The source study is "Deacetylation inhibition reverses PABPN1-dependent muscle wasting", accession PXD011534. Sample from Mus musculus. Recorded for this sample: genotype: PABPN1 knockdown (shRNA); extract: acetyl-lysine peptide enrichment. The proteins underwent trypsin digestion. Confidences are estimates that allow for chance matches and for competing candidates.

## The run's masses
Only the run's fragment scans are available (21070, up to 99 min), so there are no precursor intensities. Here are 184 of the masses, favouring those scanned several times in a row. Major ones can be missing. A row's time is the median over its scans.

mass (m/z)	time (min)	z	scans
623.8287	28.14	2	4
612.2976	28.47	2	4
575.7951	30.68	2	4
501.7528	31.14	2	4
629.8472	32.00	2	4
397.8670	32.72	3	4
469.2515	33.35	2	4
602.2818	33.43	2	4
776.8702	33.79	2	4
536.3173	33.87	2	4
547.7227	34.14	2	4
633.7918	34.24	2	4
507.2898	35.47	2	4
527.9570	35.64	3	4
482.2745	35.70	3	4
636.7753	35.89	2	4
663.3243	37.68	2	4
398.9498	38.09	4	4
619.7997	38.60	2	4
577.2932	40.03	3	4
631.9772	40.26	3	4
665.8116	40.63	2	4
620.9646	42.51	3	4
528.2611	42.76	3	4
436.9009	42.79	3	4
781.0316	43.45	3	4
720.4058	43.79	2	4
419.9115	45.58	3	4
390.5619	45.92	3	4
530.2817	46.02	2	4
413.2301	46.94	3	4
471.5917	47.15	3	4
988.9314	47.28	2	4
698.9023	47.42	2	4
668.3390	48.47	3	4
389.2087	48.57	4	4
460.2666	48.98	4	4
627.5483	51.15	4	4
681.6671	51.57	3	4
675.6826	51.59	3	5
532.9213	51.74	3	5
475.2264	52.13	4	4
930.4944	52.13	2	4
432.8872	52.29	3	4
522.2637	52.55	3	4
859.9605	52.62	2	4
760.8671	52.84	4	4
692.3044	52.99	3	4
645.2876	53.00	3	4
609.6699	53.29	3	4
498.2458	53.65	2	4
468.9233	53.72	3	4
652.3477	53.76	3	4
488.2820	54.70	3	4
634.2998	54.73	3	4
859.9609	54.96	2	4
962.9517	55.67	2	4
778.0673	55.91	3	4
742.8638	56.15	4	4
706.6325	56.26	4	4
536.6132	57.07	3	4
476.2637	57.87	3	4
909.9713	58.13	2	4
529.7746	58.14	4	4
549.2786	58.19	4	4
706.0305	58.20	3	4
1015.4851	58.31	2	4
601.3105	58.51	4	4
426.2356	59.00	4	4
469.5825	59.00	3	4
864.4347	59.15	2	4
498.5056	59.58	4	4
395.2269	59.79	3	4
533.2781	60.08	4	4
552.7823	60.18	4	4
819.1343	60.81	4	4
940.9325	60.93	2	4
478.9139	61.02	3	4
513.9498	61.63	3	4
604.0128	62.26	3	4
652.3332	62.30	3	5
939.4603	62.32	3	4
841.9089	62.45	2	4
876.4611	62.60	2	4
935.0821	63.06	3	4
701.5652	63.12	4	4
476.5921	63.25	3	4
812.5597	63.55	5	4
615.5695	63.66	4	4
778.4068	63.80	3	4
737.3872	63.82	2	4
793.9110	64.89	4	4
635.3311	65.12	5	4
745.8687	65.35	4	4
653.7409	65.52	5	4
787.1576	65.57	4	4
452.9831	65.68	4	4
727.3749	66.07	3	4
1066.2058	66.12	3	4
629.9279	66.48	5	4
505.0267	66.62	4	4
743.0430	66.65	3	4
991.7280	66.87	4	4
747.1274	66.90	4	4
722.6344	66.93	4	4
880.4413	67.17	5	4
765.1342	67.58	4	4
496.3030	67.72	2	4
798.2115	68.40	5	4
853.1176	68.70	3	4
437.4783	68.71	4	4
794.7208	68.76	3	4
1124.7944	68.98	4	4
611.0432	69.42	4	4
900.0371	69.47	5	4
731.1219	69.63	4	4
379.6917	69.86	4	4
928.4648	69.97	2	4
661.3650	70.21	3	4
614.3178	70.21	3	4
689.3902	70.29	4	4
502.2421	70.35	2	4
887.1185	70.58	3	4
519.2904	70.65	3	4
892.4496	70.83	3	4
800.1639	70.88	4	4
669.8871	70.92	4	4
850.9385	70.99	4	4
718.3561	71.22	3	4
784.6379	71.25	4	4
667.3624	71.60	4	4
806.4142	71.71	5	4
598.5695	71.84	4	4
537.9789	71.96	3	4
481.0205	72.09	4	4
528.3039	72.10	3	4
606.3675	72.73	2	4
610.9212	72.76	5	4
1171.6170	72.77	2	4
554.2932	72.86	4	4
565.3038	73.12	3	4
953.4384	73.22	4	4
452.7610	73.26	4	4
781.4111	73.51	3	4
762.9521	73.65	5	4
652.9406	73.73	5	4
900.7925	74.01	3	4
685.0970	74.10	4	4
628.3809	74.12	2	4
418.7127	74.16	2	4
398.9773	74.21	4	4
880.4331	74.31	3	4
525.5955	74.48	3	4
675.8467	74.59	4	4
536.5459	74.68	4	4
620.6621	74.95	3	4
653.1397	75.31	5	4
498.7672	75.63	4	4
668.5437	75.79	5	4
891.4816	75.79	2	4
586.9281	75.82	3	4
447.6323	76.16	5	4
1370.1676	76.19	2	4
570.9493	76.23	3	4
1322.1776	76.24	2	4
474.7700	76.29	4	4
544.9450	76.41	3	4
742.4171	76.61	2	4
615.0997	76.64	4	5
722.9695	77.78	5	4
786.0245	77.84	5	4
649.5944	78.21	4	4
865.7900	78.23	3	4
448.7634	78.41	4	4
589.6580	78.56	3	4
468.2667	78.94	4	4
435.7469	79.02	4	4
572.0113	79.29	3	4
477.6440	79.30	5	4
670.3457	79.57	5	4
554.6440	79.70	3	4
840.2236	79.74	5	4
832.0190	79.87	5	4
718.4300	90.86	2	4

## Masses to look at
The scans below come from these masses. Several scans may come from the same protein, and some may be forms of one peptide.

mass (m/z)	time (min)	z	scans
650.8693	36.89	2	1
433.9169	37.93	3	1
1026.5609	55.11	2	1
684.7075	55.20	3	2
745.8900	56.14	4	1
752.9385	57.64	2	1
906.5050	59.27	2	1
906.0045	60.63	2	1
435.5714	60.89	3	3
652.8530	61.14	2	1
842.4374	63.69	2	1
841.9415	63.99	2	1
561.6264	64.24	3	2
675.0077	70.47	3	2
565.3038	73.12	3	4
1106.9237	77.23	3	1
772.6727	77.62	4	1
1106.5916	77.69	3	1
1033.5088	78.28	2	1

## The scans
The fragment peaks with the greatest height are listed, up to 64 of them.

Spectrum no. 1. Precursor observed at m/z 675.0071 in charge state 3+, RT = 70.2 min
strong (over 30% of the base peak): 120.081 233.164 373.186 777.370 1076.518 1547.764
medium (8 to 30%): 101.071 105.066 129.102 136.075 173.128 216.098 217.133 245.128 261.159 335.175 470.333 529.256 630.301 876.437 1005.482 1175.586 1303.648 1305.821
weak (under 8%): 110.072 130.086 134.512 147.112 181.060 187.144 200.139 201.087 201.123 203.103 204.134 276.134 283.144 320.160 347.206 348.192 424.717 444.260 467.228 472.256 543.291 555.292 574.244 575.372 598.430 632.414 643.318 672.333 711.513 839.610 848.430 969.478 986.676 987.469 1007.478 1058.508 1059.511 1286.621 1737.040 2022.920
Best match: FLSQPFQVAEVFTGHMGK 0.99
From: ATP synthase F(1) complex catalytic subunit beta, mitochondrial (Atp5f1b, P56480)
Peak identities: 147.112 = y(1) +K | 204.134 = y(2) +G | 335.175 = y(3) +M | 529.256 = y(5) +GH | 630.301 = y(6) +T | 777.370 = y(7) +F | 876.437 = y(8) +V | 1005.482 = y(9) +E | 1076.518 = y(10) +A | 1175.586 = y(11) +V | 1303.648 = y(12) +Q | 1547.764 = y(14) +PF | 261.159 = b(2) +FL | 348.192 = b(3) +S | 848.430 = b(7) | 129.102 = y(1)-H2O | 130.086 = y(1)-NH3 | 987.469 = y(9)-H2O | 1058.508 = y(10)-H2O | 1286.621 = y(12)-NH3 | 643.318 = y(12)-H2O 2+ | 555.292 = b(5)-H2O | 233.164 = a(2) | 173.128 = int LS-CO | 201.087 = int AE | 201.123 = int LS | 216.098 = int SQ | 217.133 = int PF-CO | 245.128 = int PF | 276.134 = int FQ | 373.186 = int QPF | 472.256 = int PFQV | 543.291 = int PFQVA | 672.333 = int PFQVAE | 101.071 = immonium Q | 110.072 = immonium H | 120.081 = immonium F | 1059.511 = y(10)-H2O iso1

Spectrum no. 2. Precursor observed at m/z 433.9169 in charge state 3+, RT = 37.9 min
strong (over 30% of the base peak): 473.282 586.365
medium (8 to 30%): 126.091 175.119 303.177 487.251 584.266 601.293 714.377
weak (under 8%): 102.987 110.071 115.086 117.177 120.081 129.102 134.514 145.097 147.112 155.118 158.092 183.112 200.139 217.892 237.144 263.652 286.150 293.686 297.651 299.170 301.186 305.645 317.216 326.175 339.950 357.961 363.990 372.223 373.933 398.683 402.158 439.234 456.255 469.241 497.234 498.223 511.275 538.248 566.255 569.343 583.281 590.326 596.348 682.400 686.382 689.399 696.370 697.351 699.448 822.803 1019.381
Best match: KATADNLIK(ac)QR 0.99
From: Enoyl-CoA delta isomerase 1, mitochondrial (Eci1, P42125)
Peak identities: 175.119 = y(1) +R | 303.177 = y(2) +Q | 473.282 = y(3) +K(ac) | 237.144 = y(3) 2+ | 586.365 = y(4) +I | 293.686 = y(4) 2+ | 699.448 = y(5) +L | 200.139 = b(2) +KA | 301.186 = b(3) +T | 372.223 = b(4) +A | 487.251 = b(5) +D | 601.293 = b(6) +N | 714.377 = b(7) +L | 158.092 = y(1)-NH3 | 286.150 = y(2)-NH3 | 456.255 = y(3)-NH3 | 569.343 = y(4)-NH3 | 183.112 = b(2)-NH3 | 469.241 = b(5)-H2O | 583.281 = b(6)-H2O | 584.266 = b(6)-NH3 | 696.370 = b(7)-H2O | 697.351 = b(7)-NH3 | 686.382 = a(7) | 299.170 = int K(ac)Q | 402.158 = int TADN | 126.091 = immonium K(ac)-NH3

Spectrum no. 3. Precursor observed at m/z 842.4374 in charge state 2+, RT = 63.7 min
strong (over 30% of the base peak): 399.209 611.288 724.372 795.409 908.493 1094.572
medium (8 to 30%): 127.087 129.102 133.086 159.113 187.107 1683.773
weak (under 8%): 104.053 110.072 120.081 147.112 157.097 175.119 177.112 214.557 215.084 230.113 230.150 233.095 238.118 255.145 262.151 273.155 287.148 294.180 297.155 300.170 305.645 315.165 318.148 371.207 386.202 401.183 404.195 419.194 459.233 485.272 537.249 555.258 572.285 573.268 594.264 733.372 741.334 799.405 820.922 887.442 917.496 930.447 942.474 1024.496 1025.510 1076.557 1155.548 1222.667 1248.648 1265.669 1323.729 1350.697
Best match: SVMTK(ac)WLAIPDHSR at M+1 0.99
From: Enoyl-CoA delta isomerase 1, mitochondrial (Eci1, P42125)
Peak identities: 175.119 = y(1) +R | 262.151 = y(2) +S | 399.209 = y(3) +H | 611.288 = y(5) +PD | 724.372 = y(6) +I | 795.409 = y(7) +A | 908.493 = y(8) +L | 1094.572 = y(9) +W | 187.107 = b(2) +SV | 318.148 = b(3) +M | 419.194 = b(4) +T | 594.264 = y(5)-NH3 | 1076.557 = y(9)-H2O | 401.183 = b(4)-H2O | 942.474 = b(8)-NH3 | 159.113 = a(2) | 215.084 = int MT-H2O | 233.095 = int MT | 300.170 = int WL | 371.207 = int WLA | 104.053 = immonium M | 110.072 = immonium H

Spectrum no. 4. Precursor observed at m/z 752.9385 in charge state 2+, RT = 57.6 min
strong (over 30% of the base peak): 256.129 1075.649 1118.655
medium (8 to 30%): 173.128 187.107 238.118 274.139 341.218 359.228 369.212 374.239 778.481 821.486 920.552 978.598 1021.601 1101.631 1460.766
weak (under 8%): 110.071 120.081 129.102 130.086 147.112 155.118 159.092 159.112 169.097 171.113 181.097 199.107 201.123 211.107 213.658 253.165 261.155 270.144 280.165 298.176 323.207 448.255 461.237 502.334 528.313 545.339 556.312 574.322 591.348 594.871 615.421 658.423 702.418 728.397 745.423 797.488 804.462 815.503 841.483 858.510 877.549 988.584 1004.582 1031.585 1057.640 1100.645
Best match: VSSLPTVYLK(carb)LGGK 0.90
From: Cathepsin D (Ctsd, P18242)
Peak identities: 147.112 = y(1) +K | 261.155 = y(3) +GG | 374.239 = y(4) +L | 545.339 = y(5) +K(carb) | 658.423 = y(6) +L | 821.486 = y(7) +Y | 920.552 = y(8) +V | 1021.601 = y(9) +T | 1118.655 = y(10) +P | 187.107 = b(2) +VS | 274.139 = b(3) +S | 129.102 = y(1)-H2O | 130.086 = y(1)-NH3 | 528.313 = y(5)-NH3 | 804.462 = y(7)-NH3 | 1004.582 = y(9)-NH3 | 1100.645 = y(10)-H2O | 1101.631 = y(10)-NH3 | 169.097 = b(2)-H2O | 256.129 = b(3)-H2O | 369.212 = b(4)-H2O | 159.112 = a(2) | 171.113 = int LG | 173.128 = int SL-CO | 181.097 = int PT-H2O | 199.107 = int PT | 201.123 = int SL | 280.165 = int SLP-H2O | 298.176 = int SLP | 448.255 = int YLK(carb) | 461.237 = int PTVY | 574.322 = int PTVYL | 745.423 = int PTVYLK(carb)

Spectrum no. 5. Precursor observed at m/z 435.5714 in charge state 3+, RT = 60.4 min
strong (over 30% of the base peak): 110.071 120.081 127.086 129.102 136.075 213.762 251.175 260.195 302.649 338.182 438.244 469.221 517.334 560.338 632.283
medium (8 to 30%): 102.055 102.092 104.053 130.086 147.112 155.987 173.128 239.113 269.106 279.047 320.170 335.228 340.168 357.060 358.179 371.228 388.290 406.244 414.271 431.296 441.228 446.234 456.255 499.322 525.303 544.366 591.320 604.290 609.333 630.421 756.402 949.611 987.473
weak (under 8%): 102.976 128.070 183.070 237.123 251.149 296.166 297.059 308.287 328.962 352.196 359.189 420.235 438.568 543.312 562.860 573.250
Best match: SLHMYLEK(carb)LK 0.90
From: Enoyl-CoA delta isomerase 1, mitochondrial (Eci1, P42125)
Peak identities: 147.112 = y(1) +K | 260.195 = y(2) +L | 431.296 = y(3) +K(carb) | 560.338 = y(4) +E | 609.333 = y(9) 2+ | 338.182 = b(3) +SLH | 469.221 = b(4) +M | 632.283 = b(5) +Y | 129.102 = y(1)-H2O | 130.086 = y(1)-NH3 | 414.271 = y(3)-NH3 | 543.312 = y(4)-NH3 | 320.170 = b(3)-H2O | 173.128 = a(2) | 441.228 = a(4) | 604.290 = a(5) | 102.055 = immonium E | 104.053 = immonium M | 110.071 = immonium H | 136.075 = immonium Y

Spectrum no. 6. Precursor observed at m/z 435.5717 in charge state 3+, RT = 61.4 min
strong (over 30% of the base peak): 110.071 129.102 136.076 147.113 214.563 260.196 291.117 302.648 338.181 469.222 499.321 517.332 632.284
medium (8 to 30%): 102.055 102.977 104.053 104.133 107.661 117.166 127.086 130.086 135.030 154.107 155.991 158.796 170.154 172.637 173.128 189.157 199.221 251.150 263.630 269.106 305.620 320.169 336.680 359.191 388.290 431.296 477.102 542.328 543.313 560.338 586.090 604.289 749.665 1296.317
Best match: SLHMYLEK(ac)LK at M+1 0.99
From: Enoyl-CoA delta isomerase 1, mitochondrial (Eci1, P42125)
Peak identities: 147.113 = y(1) +K | 260.196 = y(2) +L | 338.181 = b(3) +SLH | 469.222 = b(4) +M | 632.284 = b(5) +Y | 129.102 = y(1)-H2O | 130.086 = y(1)-NH3 | 320.169 = b(3)-H2O | 173.128 = a(2) | 604.289 = a(5) | 251.150 = int LH | 269.106 = int HM | 102.055 = immonium E | 104.053 = immonium M | 110.071 = immonium H | 136.076 = immonium Y

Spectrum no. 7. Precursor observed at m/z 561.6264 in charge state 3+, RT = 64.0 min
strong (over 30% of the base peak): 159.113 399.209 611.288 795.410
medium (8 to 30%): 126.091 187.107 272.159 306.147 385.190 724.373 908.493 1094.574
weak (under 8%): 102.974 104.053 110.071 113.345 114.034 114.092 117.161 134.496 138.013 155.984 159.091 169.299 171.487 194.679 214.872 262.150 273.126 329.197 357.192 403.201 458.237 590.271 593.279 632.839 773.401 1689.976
Best match: SVMTK(ac)WLAIPDHSR 0.99
From: Enoyl-CoA delta isomerase 1, mitochondrial (Eci1, P42125)
Peak identities: 262.150 = y(2) +SR | 399.209 = y(3) +H | 611.288 = y(5) +PD | 306.147 = y(5) 2+ | 724.373 = y(6) +I | 795.410 = y(7) +A | 908.493 = y(8) +L | 1094.574 = y(9) +W | 632.839 = y(10) 2+ +K(ac) | 187.107 = b(2) +SV | 593.279 = y(5)-H2O | 159.113 = a(2) | 272.159 = int TK(ac) | 329.197 = int K(ac)W-CO | 357.192 = int K(ac)W | 385.190 = int MTK(ac)-H2O | 403.201 = int MTK(ac) | 458.237 = int TK(ac)W | 104.053 = immonium M | 110.071 = immonium H | 126.091 = immonium K(ac)-NH3 | 159.091 = immonium W

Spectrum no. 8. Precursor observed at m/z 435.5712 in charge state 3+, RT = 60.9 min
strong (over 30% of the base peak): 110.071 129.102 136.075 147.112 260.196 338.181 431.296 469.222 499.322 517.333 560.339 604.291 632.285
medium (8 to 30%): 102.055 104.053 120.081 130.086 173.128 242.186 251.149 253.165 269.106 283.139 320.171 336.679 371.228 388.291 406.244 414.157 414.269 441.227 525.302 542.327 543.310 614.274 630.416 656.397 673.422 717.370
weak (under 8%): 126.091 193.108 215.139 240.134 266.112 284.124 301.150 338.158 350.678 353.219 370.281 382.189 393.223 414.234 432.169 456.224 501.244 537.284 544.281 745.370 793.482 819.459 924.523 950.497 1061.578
Same precursor as scan 5 and at about the same time. The peaks in common include scan 5's b(3), b(4), b(5), y(1), y(2), y(3) and y(4).
Best match: SLHMYLEK(carb)LK 0.90
From: Enoyl-CoA delta isomerase 1, mitochondrial (Eci1, P42125)
Peak identities: 147.112 = y(1) +K | 260.196 = y(2) +L | 431.296 = y(3) +K(carb) | 560.339 = y(4) +E | 673.422 = y(5) +L | 338.181 = b(3) +SLH | 469.222 = b(4) +M | 632.285 = b(5) +Y | 745.370 = b(6) +L | 129.102 = y(1)-H2O | 130.086 = y(1)-NH3 | 242.186 = y(2)-H2O | 414.269 = y(3)-NH3 | 542.327 = y(4)-H2O | 543.310 = y(4)-NH3 | 656.397 = y(5)-NH3 | 819.459 = y(6)-NH3 | 950.497 = y(7)-NH3 | 544.281 = y(8)-NH3 2+ | 320.171 = b(3)-H2O | 614.274 = b(5)-H2O | 173.128 = a(2) | 441.227 = a(4) | 604.291 = a(5) | 717.370 = a(6) | 251.149 = int LH | 269.106 = int HM | 283.139 = int EK(carb)-H2O | 301.150 = int EK(carb) | 382.189 = int LHM | 414.234 = int LEK(carb) | 432.169 = int HMY | 102.055 = immonium E | 104.053 = immonium M | 110.071 = immonium H | 136.075 = immonium Y

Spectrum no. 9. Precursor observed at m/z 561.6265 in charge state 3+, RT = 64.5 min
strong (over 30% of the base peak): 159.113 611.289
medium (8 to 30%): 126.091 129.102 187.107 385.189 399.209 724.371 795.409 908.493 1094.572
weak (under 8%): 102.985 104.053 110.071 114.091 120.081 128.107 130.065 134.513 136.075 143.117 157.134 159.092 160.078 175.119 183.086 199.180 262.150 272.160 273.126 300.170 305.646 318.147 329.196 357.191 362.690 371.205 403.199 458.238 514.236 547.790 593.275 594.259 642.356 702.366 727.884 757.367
The same precursor as scan 7 and at about the same time. The peaks in common include that scan's b(2), y(2), y(3), y(5), y(6), y(7), y(8) and y(9).
Best match: SVMTK(ac)WLAIPDHSR 0.99
From: Enoyl-CoA delta isomerase 1, mitochondrial (Eci1, P42125)
Peak identities: 175.119 = y(1) +R | 262.150 = y(2) +S | 399.209 = y(3) +H | 514.236 = y(4) +D | 611.289 = y(5) +P | 724.371 = y(6) +I | 362.690 = y(6) 2+ | 795.409 = y(7) +A | 908.493 = y(8) +L | 1094.572 = y(9) +W | 547.790 = y(9) 2+ | 187.107 = b(2) +SV | 318.147 = b(3) +M | 593.275 = y(5)-H2O | 594.259 = y(5)-NH3 | 757.367 = b(6)-H2O | 702.366 = b(12)-H2O 2+ | 159.113 = a(2) | 272.160 = int TK(ac) | 300.170 = int WL | 329.196 = int K(ac)W-CO | 357.191 = int K(ac)W | 371.205 = int WLA | 385.189 = int MTK(ac)-H2O | 403.199 = int MTK(ac) | 458.238 = int TK(ac)W | 104.053 = immonium M | 110.071 = immonium H | 126.091 = immonium K(ac)-NH3 | 143.117 = immonium K(ac) | 159.092 = immonium W

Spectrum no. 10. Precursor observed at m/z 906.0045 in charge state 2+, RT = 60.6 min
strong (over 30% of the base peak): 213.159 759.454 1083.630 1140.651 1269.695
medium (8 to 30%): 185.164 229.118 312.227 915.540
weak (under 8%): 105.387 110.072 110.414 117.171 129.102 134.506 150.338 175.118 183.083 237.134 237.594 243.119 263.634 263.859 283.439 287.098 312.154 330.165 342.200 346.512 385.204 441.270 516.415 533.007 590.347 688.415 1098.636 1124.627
Best match: VLVETEGPAGVAVMK(ac)LR 0.99
From: Enoyl-CoA delta isomerase 1, mitochondrial (Eci1, P42125)
Peak identities: 175.118 = y(1) +R | 688.415 = y(5) | 759.454 = y(6) +A | 915.540 = y(8) +GV | 1083.630 = y(10) +PA | 1140.651 = y(11) +G | 1269.695 = y(12) +E | 213.159 = b(2) +VL | 312.227 = b(3) +V | 441.270 = b(4) +E | 185.164 = a(2) | 229.118 = int VE | 312.154 = int VET-H2O | 330.165 = int VET | 342.200 = int LVE

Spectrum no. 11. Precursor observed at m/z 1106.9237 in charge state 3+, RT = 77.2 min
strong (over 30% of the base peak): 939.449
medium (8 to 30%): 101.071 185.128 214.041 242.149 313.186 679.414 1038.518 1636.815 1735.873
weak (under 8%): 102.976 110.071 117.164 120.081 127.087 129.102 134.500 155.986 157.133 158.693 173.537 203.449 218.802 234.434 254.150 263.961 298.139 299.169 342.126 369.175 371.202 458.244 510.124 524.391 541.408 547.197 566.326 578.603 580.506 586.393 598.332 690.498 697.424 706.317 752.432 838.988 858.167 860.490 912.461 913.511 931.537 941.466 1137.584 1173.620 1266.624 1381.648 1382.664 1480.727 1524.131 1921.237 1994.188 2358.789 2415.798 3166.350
Best match: ALQLGTLFSPAEALK(ac)VGVVDEVVPEDQVHSK at M+1 0.90
From: Enoyl-CoA delta isomerase 1, mitochondrial (Eci1, P42125)
Peak identities: 371.202 = y(3) +HSK | 598.332 = y(5) +QV | 939.449 = y(8) +PED | 1038.518 = y(9) +V | 1137.584 = y(10) +V | 1266.624 = y(11) +E | 1381.648 = y(12) +D | 1480.727 = y(13) +V | 1636.815 = y(15) +GV | 1735.873 = y(16) +V | 185.128 = b(2) +AL | 313.186 = b(3) +Q | 697.424 = b(7) | 129.102 = y(1)-H2O | 566.326 = b(6)-H2O | 679.414 = b(7)-H2O | 913.511 = b(9)-H2O | 157.133 = a(2) | 242.149 = int LQ | 298.139 = int PAE | 299.169 = int QLG | 342.126 = int PED | 369.175 = int PAEA | 706.317 = int PEDQVH | 101.071 = immonium Q | 110.071 = immonium H | 120.081 = immonium F

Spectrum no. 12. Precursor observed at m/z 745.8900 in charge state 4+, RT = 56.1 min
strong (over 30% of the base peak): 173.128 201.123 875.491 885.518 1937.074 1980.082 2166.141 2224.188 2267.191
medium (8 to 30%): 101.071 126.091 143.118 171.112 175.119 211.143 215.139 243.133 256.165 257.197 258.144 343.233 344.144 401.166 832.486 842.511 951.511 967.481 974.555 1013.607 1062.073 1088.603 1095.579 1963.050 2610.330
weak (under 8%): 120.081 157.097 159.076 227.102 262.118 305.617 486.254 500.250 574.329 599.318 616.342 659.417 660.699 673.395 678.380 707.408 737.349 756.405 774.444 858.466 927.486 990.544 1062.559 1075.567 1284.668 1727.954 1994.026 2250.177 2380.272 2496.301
Best match: unassigned

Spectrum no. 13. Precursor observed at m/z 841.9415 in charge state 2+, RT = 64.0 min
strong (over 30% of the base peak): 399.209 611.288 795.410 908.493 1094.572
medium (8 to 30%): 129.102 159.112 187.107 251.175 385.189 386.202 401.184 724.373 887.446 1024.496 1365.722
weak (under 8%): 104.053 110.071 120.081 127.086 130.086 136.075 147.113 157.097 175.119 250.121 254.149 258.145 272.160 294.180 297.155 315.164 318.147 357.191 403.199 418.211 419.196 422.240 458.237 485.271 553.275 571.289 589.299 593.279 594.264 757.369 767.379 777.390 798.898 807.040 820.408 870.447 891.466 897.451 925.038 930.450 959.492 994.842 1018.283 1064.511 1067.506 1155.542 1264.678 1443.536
Same neutral mass as scan 9, at another charge and at about the same time. The peaks in common include scan 9's b(3), y(1), y(3), y(5), y(6), y(7), y(8) and y(9).
Best match: SVMTK(ac)WLAIPDHSR 0.90
From: Enoyl-CoA delta isomerase 1, mitochondrial (Eci1, P42125)
Peak identities: 175.119 = y(1) +R | 399.209 = y(3) +HS | 611.288 = y(5) +PD | 724.373 = y(6) +I | 795.410 = y(7) +A | 908.493 = y(8) +L | 1094.572 = y(9) +W | 1264.678 = y(10) +K(ac) | 1365.722 = y(11) +T | 187.107 = b(2) +SV | 318.147 = b(3) +M | 419.196 = b(4) +T | 589.299 = b(5) +K(ac) | 959.492 = b(8) +WLA | 593.279 = y(5)-H2O | 594.264 = y(5)-NH3 | 891.466 = y(8)-NH3 | 401.184 = b(4)-H2O | 571.289 = b(5)-H2O | 757.369 = b(6)-H2O | 870.447 = b(7)-H2O | 159.112 = a(2) | 254.149 = int TK(ac)-H2O | 272.160 = int TK(ac) | 357.191 = int K(ac)W | 385.189 = int MTK(ac)-H2O | 403.199 = int MTK(ac) | 458.237 = int TK(ac)W | 104.053 = immonium M | 110.071 = immonium H

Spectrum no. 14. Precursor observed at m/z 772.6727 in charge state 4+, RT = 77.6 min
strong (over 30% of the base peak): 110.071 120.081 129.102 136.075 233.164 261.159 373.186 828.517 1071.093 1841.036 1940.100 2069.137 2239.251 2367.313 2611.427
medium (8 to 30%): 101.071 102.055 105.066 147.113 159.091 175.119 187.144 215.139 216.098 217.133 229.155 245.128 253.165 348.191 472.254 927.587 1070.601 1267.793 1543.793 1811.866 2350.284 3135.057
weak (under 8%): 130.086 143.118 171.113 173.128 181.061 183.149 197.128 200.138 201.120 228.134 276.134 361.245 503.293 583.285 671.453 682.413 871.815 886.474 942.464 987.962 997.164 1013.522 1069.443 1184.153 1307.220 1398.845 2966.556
Best match: FLSQPFQVAEVFTGHMGK(ac)LVPLKETIK at M+1 0.98
From: ATP synthase F(1) complex catalytic subunit beta, mitochondrial (Atp5f1b, P56480)
Peak identities: 147.113 = y(1) +K | 361.245 = y(3) +TI | 828.517 = y(7) | 927.587 = y(8) +V | 1267.793 = y(11) +GK(ac)L | 1398.845 = y(12) +M | 1841.036 = y(16) | 1940.100 = y(17) +V | 2069.137 = y(18) +E | 1070.601 = y(19) 2+ +A | 2239.251 = y(20) +V | 2367.313 = y(21) +Q | 1184.153 = y(21) 2+ | 2611.427 = y(23) +PF | 261.159 = b(2) +FL | 348.191 = b(3) +S | 129.102 = y(1)-H2O | 130.086 = y(1)-NH3 | 2350.284 = y(21)-NH3 | 233.164 = a(2) | 171.113 = int VA | 187.144 = int TI-CO | 197.128 = int VP | 200.138 = int QV-CO | 215.139 = int TI | 216.098 = int SQ | 217.133 = int PF-CO | 228.134 = int QV | 245.128 = int PF | 276.134 = int FQ | 373.186 = int QPF | 472.254 = int PFQV | 682.413 = int PLKETI | 101.071 = immonium Q | 102.055 = immonium E | 110.071 = immonium H | 120.081 = immonium F | 143.118 = immonium K(ac)

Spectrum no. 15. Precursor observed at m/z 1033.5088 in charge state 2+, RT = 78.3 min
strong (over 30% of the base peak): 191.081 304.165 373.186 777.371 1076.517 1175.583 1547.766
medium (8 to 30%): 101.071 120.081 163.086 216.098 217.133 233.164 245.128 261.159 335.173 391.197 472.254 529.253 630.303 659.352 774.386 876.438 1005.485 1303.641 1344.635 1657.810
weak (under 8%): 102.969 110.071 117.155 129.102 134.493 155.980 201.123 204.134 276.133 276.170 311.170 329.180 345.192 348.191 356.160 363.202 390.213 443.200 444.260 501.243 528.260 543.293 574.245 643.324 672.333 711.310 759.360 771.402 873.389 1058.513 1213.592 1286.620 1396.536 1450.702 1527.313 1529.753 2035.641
Compared with scan 1, the neutral mass is about 43.00 Da heavier. The peaks in common include that scan's y(6), y(7), y(8), y(9), y(10), y(11), y(12) and y(14). Shifted by that mass: scan 1's b(2) to 304.165, b(3) to 391.197.
Best match: (carb)-FLSQPFQVAEVFTGHMGK 0.90
From: ATP synthase F(1) complex catalytic subunit beta, mitochondrial (Atp5f1b, P56480)
Peak identities: 204.134 = y(2) +GK | 335.173 = y(3) +M | 529.253 = y(5) +GH | 630.303 = y(6) +T | 777.371 = y(7) +F | 876.438 = y(8) +V | 1005.485 = y(9) +E | 1076.517 = y(10) +A | 1175.583 = y(11) +V | 1303.641 = y(12) +Q | 1450.702 = y(13) +F | 1547.766 = y(14) +P | 774.386 = y(14) 2+ | 191.081 = b(1) +(carb)-F | 304.165 = b(2) +L | 391.197 = b(3) +S | 129.102 = y(1)-H2O | 759.360 = y(7)-H2O | 1058.513 = y(10)-H2O | 1286.620 = y(12)-NH3 | 643.324 = y(12)-H2O 2+ | 1529.753 = y(14)-H2O | 1657.810 = y(15)-H2O | 373.186 = b(3)-H2O | 501.243 = b(4)-H2O | 163.086 = a(1) | 276.170 = a(2) | 363.202 = a(3) | 201.123 = int LS | 216.098 = int SQ | 217.133 = int PF-CO | 245.128 = int PF | 276.133 = int FQ | 311.170 = int LSQ-H2O | 329.180 = int LSQ | 348.191 = int VFT | 443.200 = int FTGH | 472.254 = int PFQV | 543.293 = int PFQVA | 672.333 = int PFQVAE | 101.071 = immonium Q | 110.071 = immonium H | 120.081 = immonium F

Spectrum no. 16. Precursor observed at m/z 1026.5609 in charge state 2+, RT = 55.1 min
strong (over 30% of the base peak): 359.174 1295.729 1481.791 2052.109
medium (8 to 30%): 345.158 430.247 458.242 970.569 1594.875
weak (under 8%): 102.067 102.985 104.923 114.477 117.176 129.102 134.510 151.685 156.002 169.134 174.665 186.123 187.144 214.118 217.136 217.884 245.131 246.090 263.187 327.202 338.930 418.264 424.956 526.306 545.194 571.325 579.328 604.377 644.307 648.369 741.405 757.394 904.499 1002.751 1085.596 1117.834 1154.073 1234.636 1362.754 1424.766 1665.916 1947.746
Best match: IMNVIGEPIDERGPIK(ac)TK 0.95
From: ATP synthase F(1) complex catalytic subunit beta, mitochondrial (Atp5f1b, P56480)
Peak identities: 418.264 = y(3) +K(ac)TK | 970.569 = y(8) | 1085.596 = y(9) +D | 1295.729 = y(11) +PI | 648.369 = y(11) 2+ | 1424.766 = y(12) +E | 1481.791 = y(13) +G | 741.405 = y(13) 2+ | 1594.875 = y(14) +I | 904.499 = y(16) 2+ +NV | 245.131 = b(2) +IM | 359.174 = b(3) +N | 458.242 = b(4) +V | 571.325 = b(5) +I | 757.394 = b(7) +GE | 129.102 = y(1)-H2O | 217.136 = a(2) | 430.247 = a(4) | 2052.109 = prec | 186.123 = int NV-CO | 214.118 = int NV | 246.090 = int MN | 327.202 = int NVI | 345.158 = int MNV

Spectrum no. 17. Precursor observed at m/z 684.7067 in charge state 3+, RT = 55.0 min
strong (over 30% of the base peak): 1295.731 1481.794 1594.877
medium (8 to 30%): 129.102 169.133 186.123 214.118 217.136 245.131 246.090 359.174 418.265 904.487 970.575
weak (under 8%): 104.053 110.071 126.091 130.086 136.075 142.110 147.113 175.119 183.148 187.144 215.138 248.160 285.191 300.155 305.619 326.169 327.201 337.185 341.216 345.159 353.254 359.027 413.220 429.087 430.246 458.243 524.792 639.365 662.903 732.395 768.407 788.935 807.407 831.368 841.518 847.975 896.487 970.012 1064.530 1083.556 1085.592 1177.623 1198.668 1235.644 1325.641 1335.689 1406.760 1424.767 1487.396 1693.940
The same neutral mass as scan 16, at another charge and at about the same time. Shared peaks include scan 16's b(3), b(4), y(3), y(9), y(11), y(12), y(13) and y(14).
Best match: IMNVIGEPIDERGPIK(ac)TK 0.99
From: ATP synthase F(1) complex catalytic subunit beta, mitochondrial (Atp5f1b, P56480)
Peak identities: 147.113 = y(1) +K | 248.160 = y(2) +T | 418.265 = y(3) +K(ac) | 841.518 = y(7) | 1085.592 = y(9) +DE | 1198.668 = y(10) +I | 1295.731 = y(11) +P | 1424.767 = y(12) +E | 1481.794 = y(13) +G | 1594.877 = y(14) +I | 1693.940 = y(15) +V | 970.012 = y(17) 2+ +MN | 245.131 = b(2) +IM | 359.174 = b(3) +N | 458.243 = b(4) +V | 129.102 = y(1)-H2O | 130.086 = y(1)-NH3 | 639.365 = y(11)-H2O 2+ | 1406.760 = y(12)-H2O | 732.395 = y(13)-H2O 2+ | 788.935 = y(14)-H2O 2+ | 217.136 = a(2) | 430.246 = a(4) | 186.123 = int NV-CO | 214.118 = int NV | 246.090 = int MN | 300.155 = int IGE | 326.169 = int PID | 327.201 = int NVI | 345.159 = int MNV | 104.053 = immonium M | 126.091 = immonium K(ac)-NH3

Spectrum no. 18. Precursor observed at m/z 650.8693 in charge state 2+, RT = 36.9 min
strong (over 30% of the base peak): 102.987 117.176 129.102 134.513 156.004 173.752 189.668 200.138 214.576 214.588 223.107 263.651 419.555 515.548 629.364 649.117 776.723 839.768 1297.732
Best match: no peptide assigned

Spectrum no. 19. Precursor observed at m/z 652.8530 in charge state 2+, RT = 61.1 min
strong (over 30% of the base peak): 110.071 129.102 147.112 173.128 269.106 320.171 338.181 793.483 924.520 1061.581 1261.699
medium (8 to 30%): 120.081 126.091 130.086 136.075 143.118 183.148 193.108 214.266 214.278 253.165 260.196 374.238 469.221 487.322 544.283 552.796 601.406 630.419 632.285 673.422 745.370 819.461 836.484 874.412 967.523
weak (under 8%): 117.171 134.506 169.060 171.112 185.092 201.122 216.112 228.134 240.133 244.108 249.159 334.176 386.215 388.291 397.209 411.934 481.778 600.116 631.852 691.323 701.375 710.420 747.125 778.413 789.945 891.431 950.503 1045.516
Same neutral mass as scan 8, in a different charge state and at about the same time. Shared peaks include that scan's b(3), b(4), b(5), b(6), y(1), y(2) and y(5).
Best match: SLHMYLEK(carb)LK 0.90
From: Enoyl-CoA delta isomerase 1, mitochondrial (Eci1, P42125)
Peak identities: 147.112 = y(1) +K | 260.196 = y(2) +L | 673.422 = y(5) +LEK(carb) | 836.484 = y(6) +Y | 967.523 = y(7) +M | 552.796 = y(8) 2+ +H | 201.122 = b(2) +SL | 338.181 = b(3) +H | 469.221 = b(4) +M | 632.285 = b(5) +Y | 745.370 = b(6) +L | 874.412 = b(7) +E | 1045.516 = b(8) +K(carb) | 129.102 = y(1)-H2O | 130.086 = y(1)-NH3 | 819.461 = y(6)-NH3 | 950.503 = y(7)-NH3 | 544.283 = y(8)-NH3 2+ | 320.171 = b(3)-H2O | 173.128 = a(2) | 269.106 = int HM | 110.071 = immonium H | 136.075 = immonium Y

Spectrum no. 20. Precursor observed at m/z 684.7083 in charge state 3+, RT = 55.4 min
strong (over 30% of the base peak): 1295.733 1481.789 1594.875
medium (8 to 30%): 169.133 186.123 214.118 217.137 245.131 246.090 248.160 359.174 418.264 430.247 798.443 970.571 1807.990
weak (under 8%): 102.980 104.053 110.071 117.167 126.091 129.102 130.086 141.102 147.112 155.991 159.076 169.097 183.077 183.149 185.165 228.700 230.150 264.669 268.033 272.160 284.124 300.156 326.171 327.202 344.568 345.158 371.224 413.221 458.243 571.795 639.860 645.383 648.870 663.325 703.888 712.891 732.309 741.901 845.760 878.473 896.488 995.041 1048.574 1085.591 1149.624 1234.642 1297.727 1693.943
The same neutral mass as scan 16, in a different charge state and at about the same time. Recurring here: that scan's b(3), b(4), y(3), y(8), y(9), y(11), y(13) and y(14).
Best match: IMNVIGEPIDERGPIK(ac)TK 0.99
From: ATP synthase F(1) complex catalytic subunit beta, mitochondrial (Atp5f1b, P56480)
Peak identities: 147.112 = y(1) +K | 248.160 = y(2) +T | 418.264 = y(3) +K(ac) | 970.571 = y(8) | 1085.591 = y(9) +D | 1295.733 = y(11) +PI | 712.891 = y(12) 2+ +E | 1481.789 = y(13) +G | 1594.875 = y(14) +I | 1693.943 = y(15) +V | 1807.990 = y(16) +N | 245.131 = b(2) +IM | 359.174 = b(3) +N | 458.243 = b(4) +V | 129.102 = y(1)-H2O | 130.086 = y(1)-NH3 | 230.150 = y(2)-H2O | 639.860 = y(11)-NH3 2+ | 703.888 = y(12)-H2O 2+ | 217.137 = a(2) | 430.247 = a(4) | 186.123 = int NV-CO | 214.118 = int NV | 246.090 = int MN | 272.160 = int K(ac)T | 284.124 = int GEP | 300.156 = int IGE | 326.171 = int PID | 327.202 = int NVI | 345.158 = int MNV | 104.053 = immonium M | 126.091 = immonium K(ac)-NH3

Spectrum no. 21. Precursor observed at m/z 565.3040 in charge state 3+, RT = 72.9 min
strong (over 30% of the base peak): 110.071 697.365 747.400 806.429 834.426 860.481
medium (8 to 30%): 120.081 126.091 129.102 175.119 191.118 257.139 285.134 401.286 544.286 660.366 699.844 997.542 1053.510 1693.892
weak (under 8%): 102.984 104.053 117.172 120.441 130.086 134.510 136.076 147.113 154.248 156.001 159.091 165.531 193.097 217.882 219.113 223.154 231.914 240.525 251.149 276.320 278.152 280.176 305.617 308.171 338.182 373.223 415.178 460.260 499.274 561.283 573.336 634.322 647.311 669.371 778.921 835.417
Best match: HFELK(ac)HLSSGDLLR 0.99
From: GTP:AMP phosphotransferase AK3, mitochondrial (Ak3, Q9WTP7)
Peak identities: 175.119 = y(1) +R | 401.286 = y(3) +LL | 573.336 = y(5) +GD | 660.366 = y(6) +S | 747.400 = y(7) +S | 860.481 = y(8) +L | 997.542 = y(9) +H | 499.274 = y(9) 2+ | 778.921 = y(13) 2+ | 285.134 = b(2) +HF | 697.365 = b(5) +ELK(ac) | 834.426 = b(6) +H | 561.283 = b(9) 2+ +LSS | 647.311 = b(11) 2+ +GD | 257.139 = a(2) | 669.371 = a(5) | 806.429 = a(6) | 1693.892 = prec | 223.154 = int HL-CO | 251.149 = int HL | 280.176 = int K(ac)H-CO | 308.171 = int K(ac)H | 338.182 = int HLS | 110.071 = immonium H | 120.081 = immonium F | 126.091 = immonium K(ac)-NH3

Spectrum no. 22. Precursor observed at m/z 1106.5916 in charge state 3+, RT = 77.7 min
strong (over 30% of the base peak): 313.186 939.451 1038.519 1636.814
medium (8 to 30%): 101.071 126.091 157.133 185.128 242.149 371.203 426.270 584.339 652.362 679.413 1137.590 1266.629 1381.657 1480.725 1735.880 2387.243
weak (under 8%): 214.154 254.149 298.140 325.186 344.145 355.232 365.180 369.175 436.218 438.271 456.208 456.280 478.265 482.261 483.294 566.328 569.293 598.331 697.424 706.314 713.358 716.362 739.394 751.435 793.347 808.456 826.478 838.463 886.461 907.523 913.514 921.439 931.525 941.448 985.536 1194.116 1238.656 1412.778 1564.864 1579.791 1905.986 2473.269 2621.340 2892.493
Best match: ALQLGTLFSPAEALK(ac)VGVVDEVVPEDQVHSK 0.99
From: Enoyl-CoA delta isomerase 1, mitochondrial (Eci1, P42125)
Peak identities: 371.203 = y(3) +HSK | 598.331 = y(5) +QV | 713.358 = y(6) +D | 939.451 = y(8) +PE | 1038.519 = y(9) +V | 1137.590 = y(10) +V | 569.293 = y(10) 2+ | 1266.629 = y(11) +E | 1381.657 = y(12) +D | 1480.725 = y(13) +V | 1579.791 = y(14) +V | 1636.814 = y(15) +G | 1735.880 = y(16) +V | 1905.986 = y(17) +K(ac) | 2387.243 = y(22) | 1194.116 = y(22) 2+ | 2621.340 = y(24) +FS | 2892.493 = y(27) +GTL | 185.128 = b(2) +AL | 313.186 = b(3) +Q | 426.270 = b(4) +L | 483.294 = b(5) +G | 584.339 = b(6) +T | 697.424 = b(7) +L | 931.525 = b(9) +FS | 1412.778 = b(14) | 921.439 = y(8)-H2O | 566.328 = b(6)-H2O | 679.413 = b(7)-H2O | 826.478 = b(8)-H2O | 913.514 = b(9)-H2O | 1564.864 = b(15)-H2O | 157.133 = a(2) | 214.154 = int LQ-CO | 242.149 = int LQ | 298.140 = int PAE | 344.145 = int VDE | 355.232 = int LQL | 369.175 = int PAEA | 482.261 = int PAEAL | 652.362 = int PAEALK(ac) | 706.314 = int PEDQVH | 101.071 = immonium Q | 126.091 = immonium K(ac)-NH3

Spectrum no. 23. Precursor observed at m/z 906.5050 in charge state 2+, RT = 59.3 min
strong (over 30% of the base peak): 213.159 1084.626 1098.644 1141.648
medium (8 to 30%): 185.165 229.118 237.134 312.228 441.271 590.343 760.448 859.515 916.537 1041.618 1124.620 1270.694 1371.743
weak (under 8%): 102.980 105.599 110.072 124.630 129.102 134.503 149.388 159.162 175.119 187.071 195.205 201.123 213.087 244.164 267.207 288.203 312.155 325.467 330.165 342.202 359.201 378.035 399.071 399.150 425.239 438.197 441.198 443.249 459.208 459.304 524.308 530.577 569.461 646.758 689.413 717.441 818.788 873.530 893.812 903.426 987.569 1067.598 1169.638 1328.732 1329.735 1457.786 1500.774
Compared with scan 10, the neutral mass is about 1.00 Da heavier. Recurring here: scan 10's b(2), b(3), b(4) and y(1). Shifted by that mass: scan 10's y(5) to 689.413, y(6) to 760.448, y(8) to 916.537, y(10) to 1084.626, y(11) to 1141.648.
Best match: VLVETEGPAGVAVMK(carb)LR 0.90
From: Enoyl-CoA delta isomerase 1, mitochondrial (Eci1, P42125)
Peak identities: 175.119 = y(1) +R | 288.203 = y(2) +L | 459.304 = y(3) +K(carb) | 590.343 = y(4) +M | 689.413 = y(5) +V | 760.448 = y(6) +A | 859.515 = y(7) +V | 916.537 = y(8) +G | 987.569 = y(9) +A | 1084.626 = y(10) +P | 1141.648 = y(11) +G | 1270.694 = y(12) +E | 1371.743 = y(13) +T | 1500.774 = y(14) +E | 213.159 = b(2) +VL | 312.228 = b(3) +V | 441.271 = b(4) +E | 1067.598 = y(10)-NH3 | 1124.620 = y(11)-NH3 | 524.308 = b(5)-H2O | 185.165 = a(2) | 187.071 = int EG | 201.123 = int VE-CO | 229.118 = int VE | 312.155 = int VET-H2O | 330.165 = int VET | 342.202 = int LVE | 443.249 = int LVET | 459.208 = int VETE

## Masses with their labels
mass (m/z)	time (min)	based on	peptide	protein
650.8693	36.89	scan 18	unassigned	-
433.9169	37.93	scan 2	KATADNLIK(ac)QR	Eci1
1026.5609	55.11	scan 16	IMNVIGEPIDERGPIK(ac)TK	Atp5f1b
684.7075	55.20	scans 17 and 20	IMNVIGEPIDERGPIK(ac)TK	Atp5f1b
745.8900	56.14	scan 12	unassigned	-
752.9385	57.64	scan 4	VSSLPTVYLK(carb)LGGK	Ctsd
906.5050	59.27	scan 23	VLVETEGPAGVAVMK(carb)LR	Eci1
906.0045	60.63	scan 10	VLVETEGPAGVAVMK(ac)LR	Eci1
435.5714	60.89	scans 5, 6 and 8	SLHMYLEK(ac)LK at M+1	Eci1
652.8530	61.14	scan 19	SLHMYLEK(carb)LK	Eci1
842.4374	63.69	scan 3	SVMTK(ac)WLAIPDHSR at M+1	Eci1
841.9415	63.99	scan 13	SVMTK(ac)WLAIPDHSR	Eci1
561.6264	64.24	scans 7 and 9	SVMTK(ac)WLAIPDHSR	Eci1
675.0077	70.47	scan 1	FLSQPFQVAEVFTGHMGK	Atp5f1b
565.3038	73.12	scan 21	HFELK(ac)HLSSGDLLR	Ak3
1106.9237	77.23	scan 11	ALQLGTLFSPAEALK(ac)VGVVDEVVPEDQVHSK at M+1	Eci1
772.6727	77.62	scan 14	FLSQPFQVAEVFTGHMGK(ac)LVPLKETIK at M+1	Atp5f1b
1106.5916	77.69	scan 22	ALQLGTLFSPAEALK(ac)VGVVDEVVPEDQVHSK	Eci1
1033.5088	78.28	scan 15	(carb)-FLSQPFQVAEVFTGHMGK	Atp5f1b

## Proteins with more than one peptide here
- Scans 1, 14, 15, 16, 17 and 20: 3 peptides of ATP synthase F(1) complex catalytic subunit beta, mitochondrial (Atp5f1b, P56480). These scans cover residues 144-161 and 463-489 of its 529 residues.
- Scans 2, 3, 5, 6, 7, 8, 9, 10, 11, 13, 19, 22 and 23: 5 peptides of Enoyl-CoA delta isomerase 1, mitochondrial (Eci1, P42125). These scans cover residues 34-50, 192-222, 225-238, 247-257 and 276-285 of its 289 residues.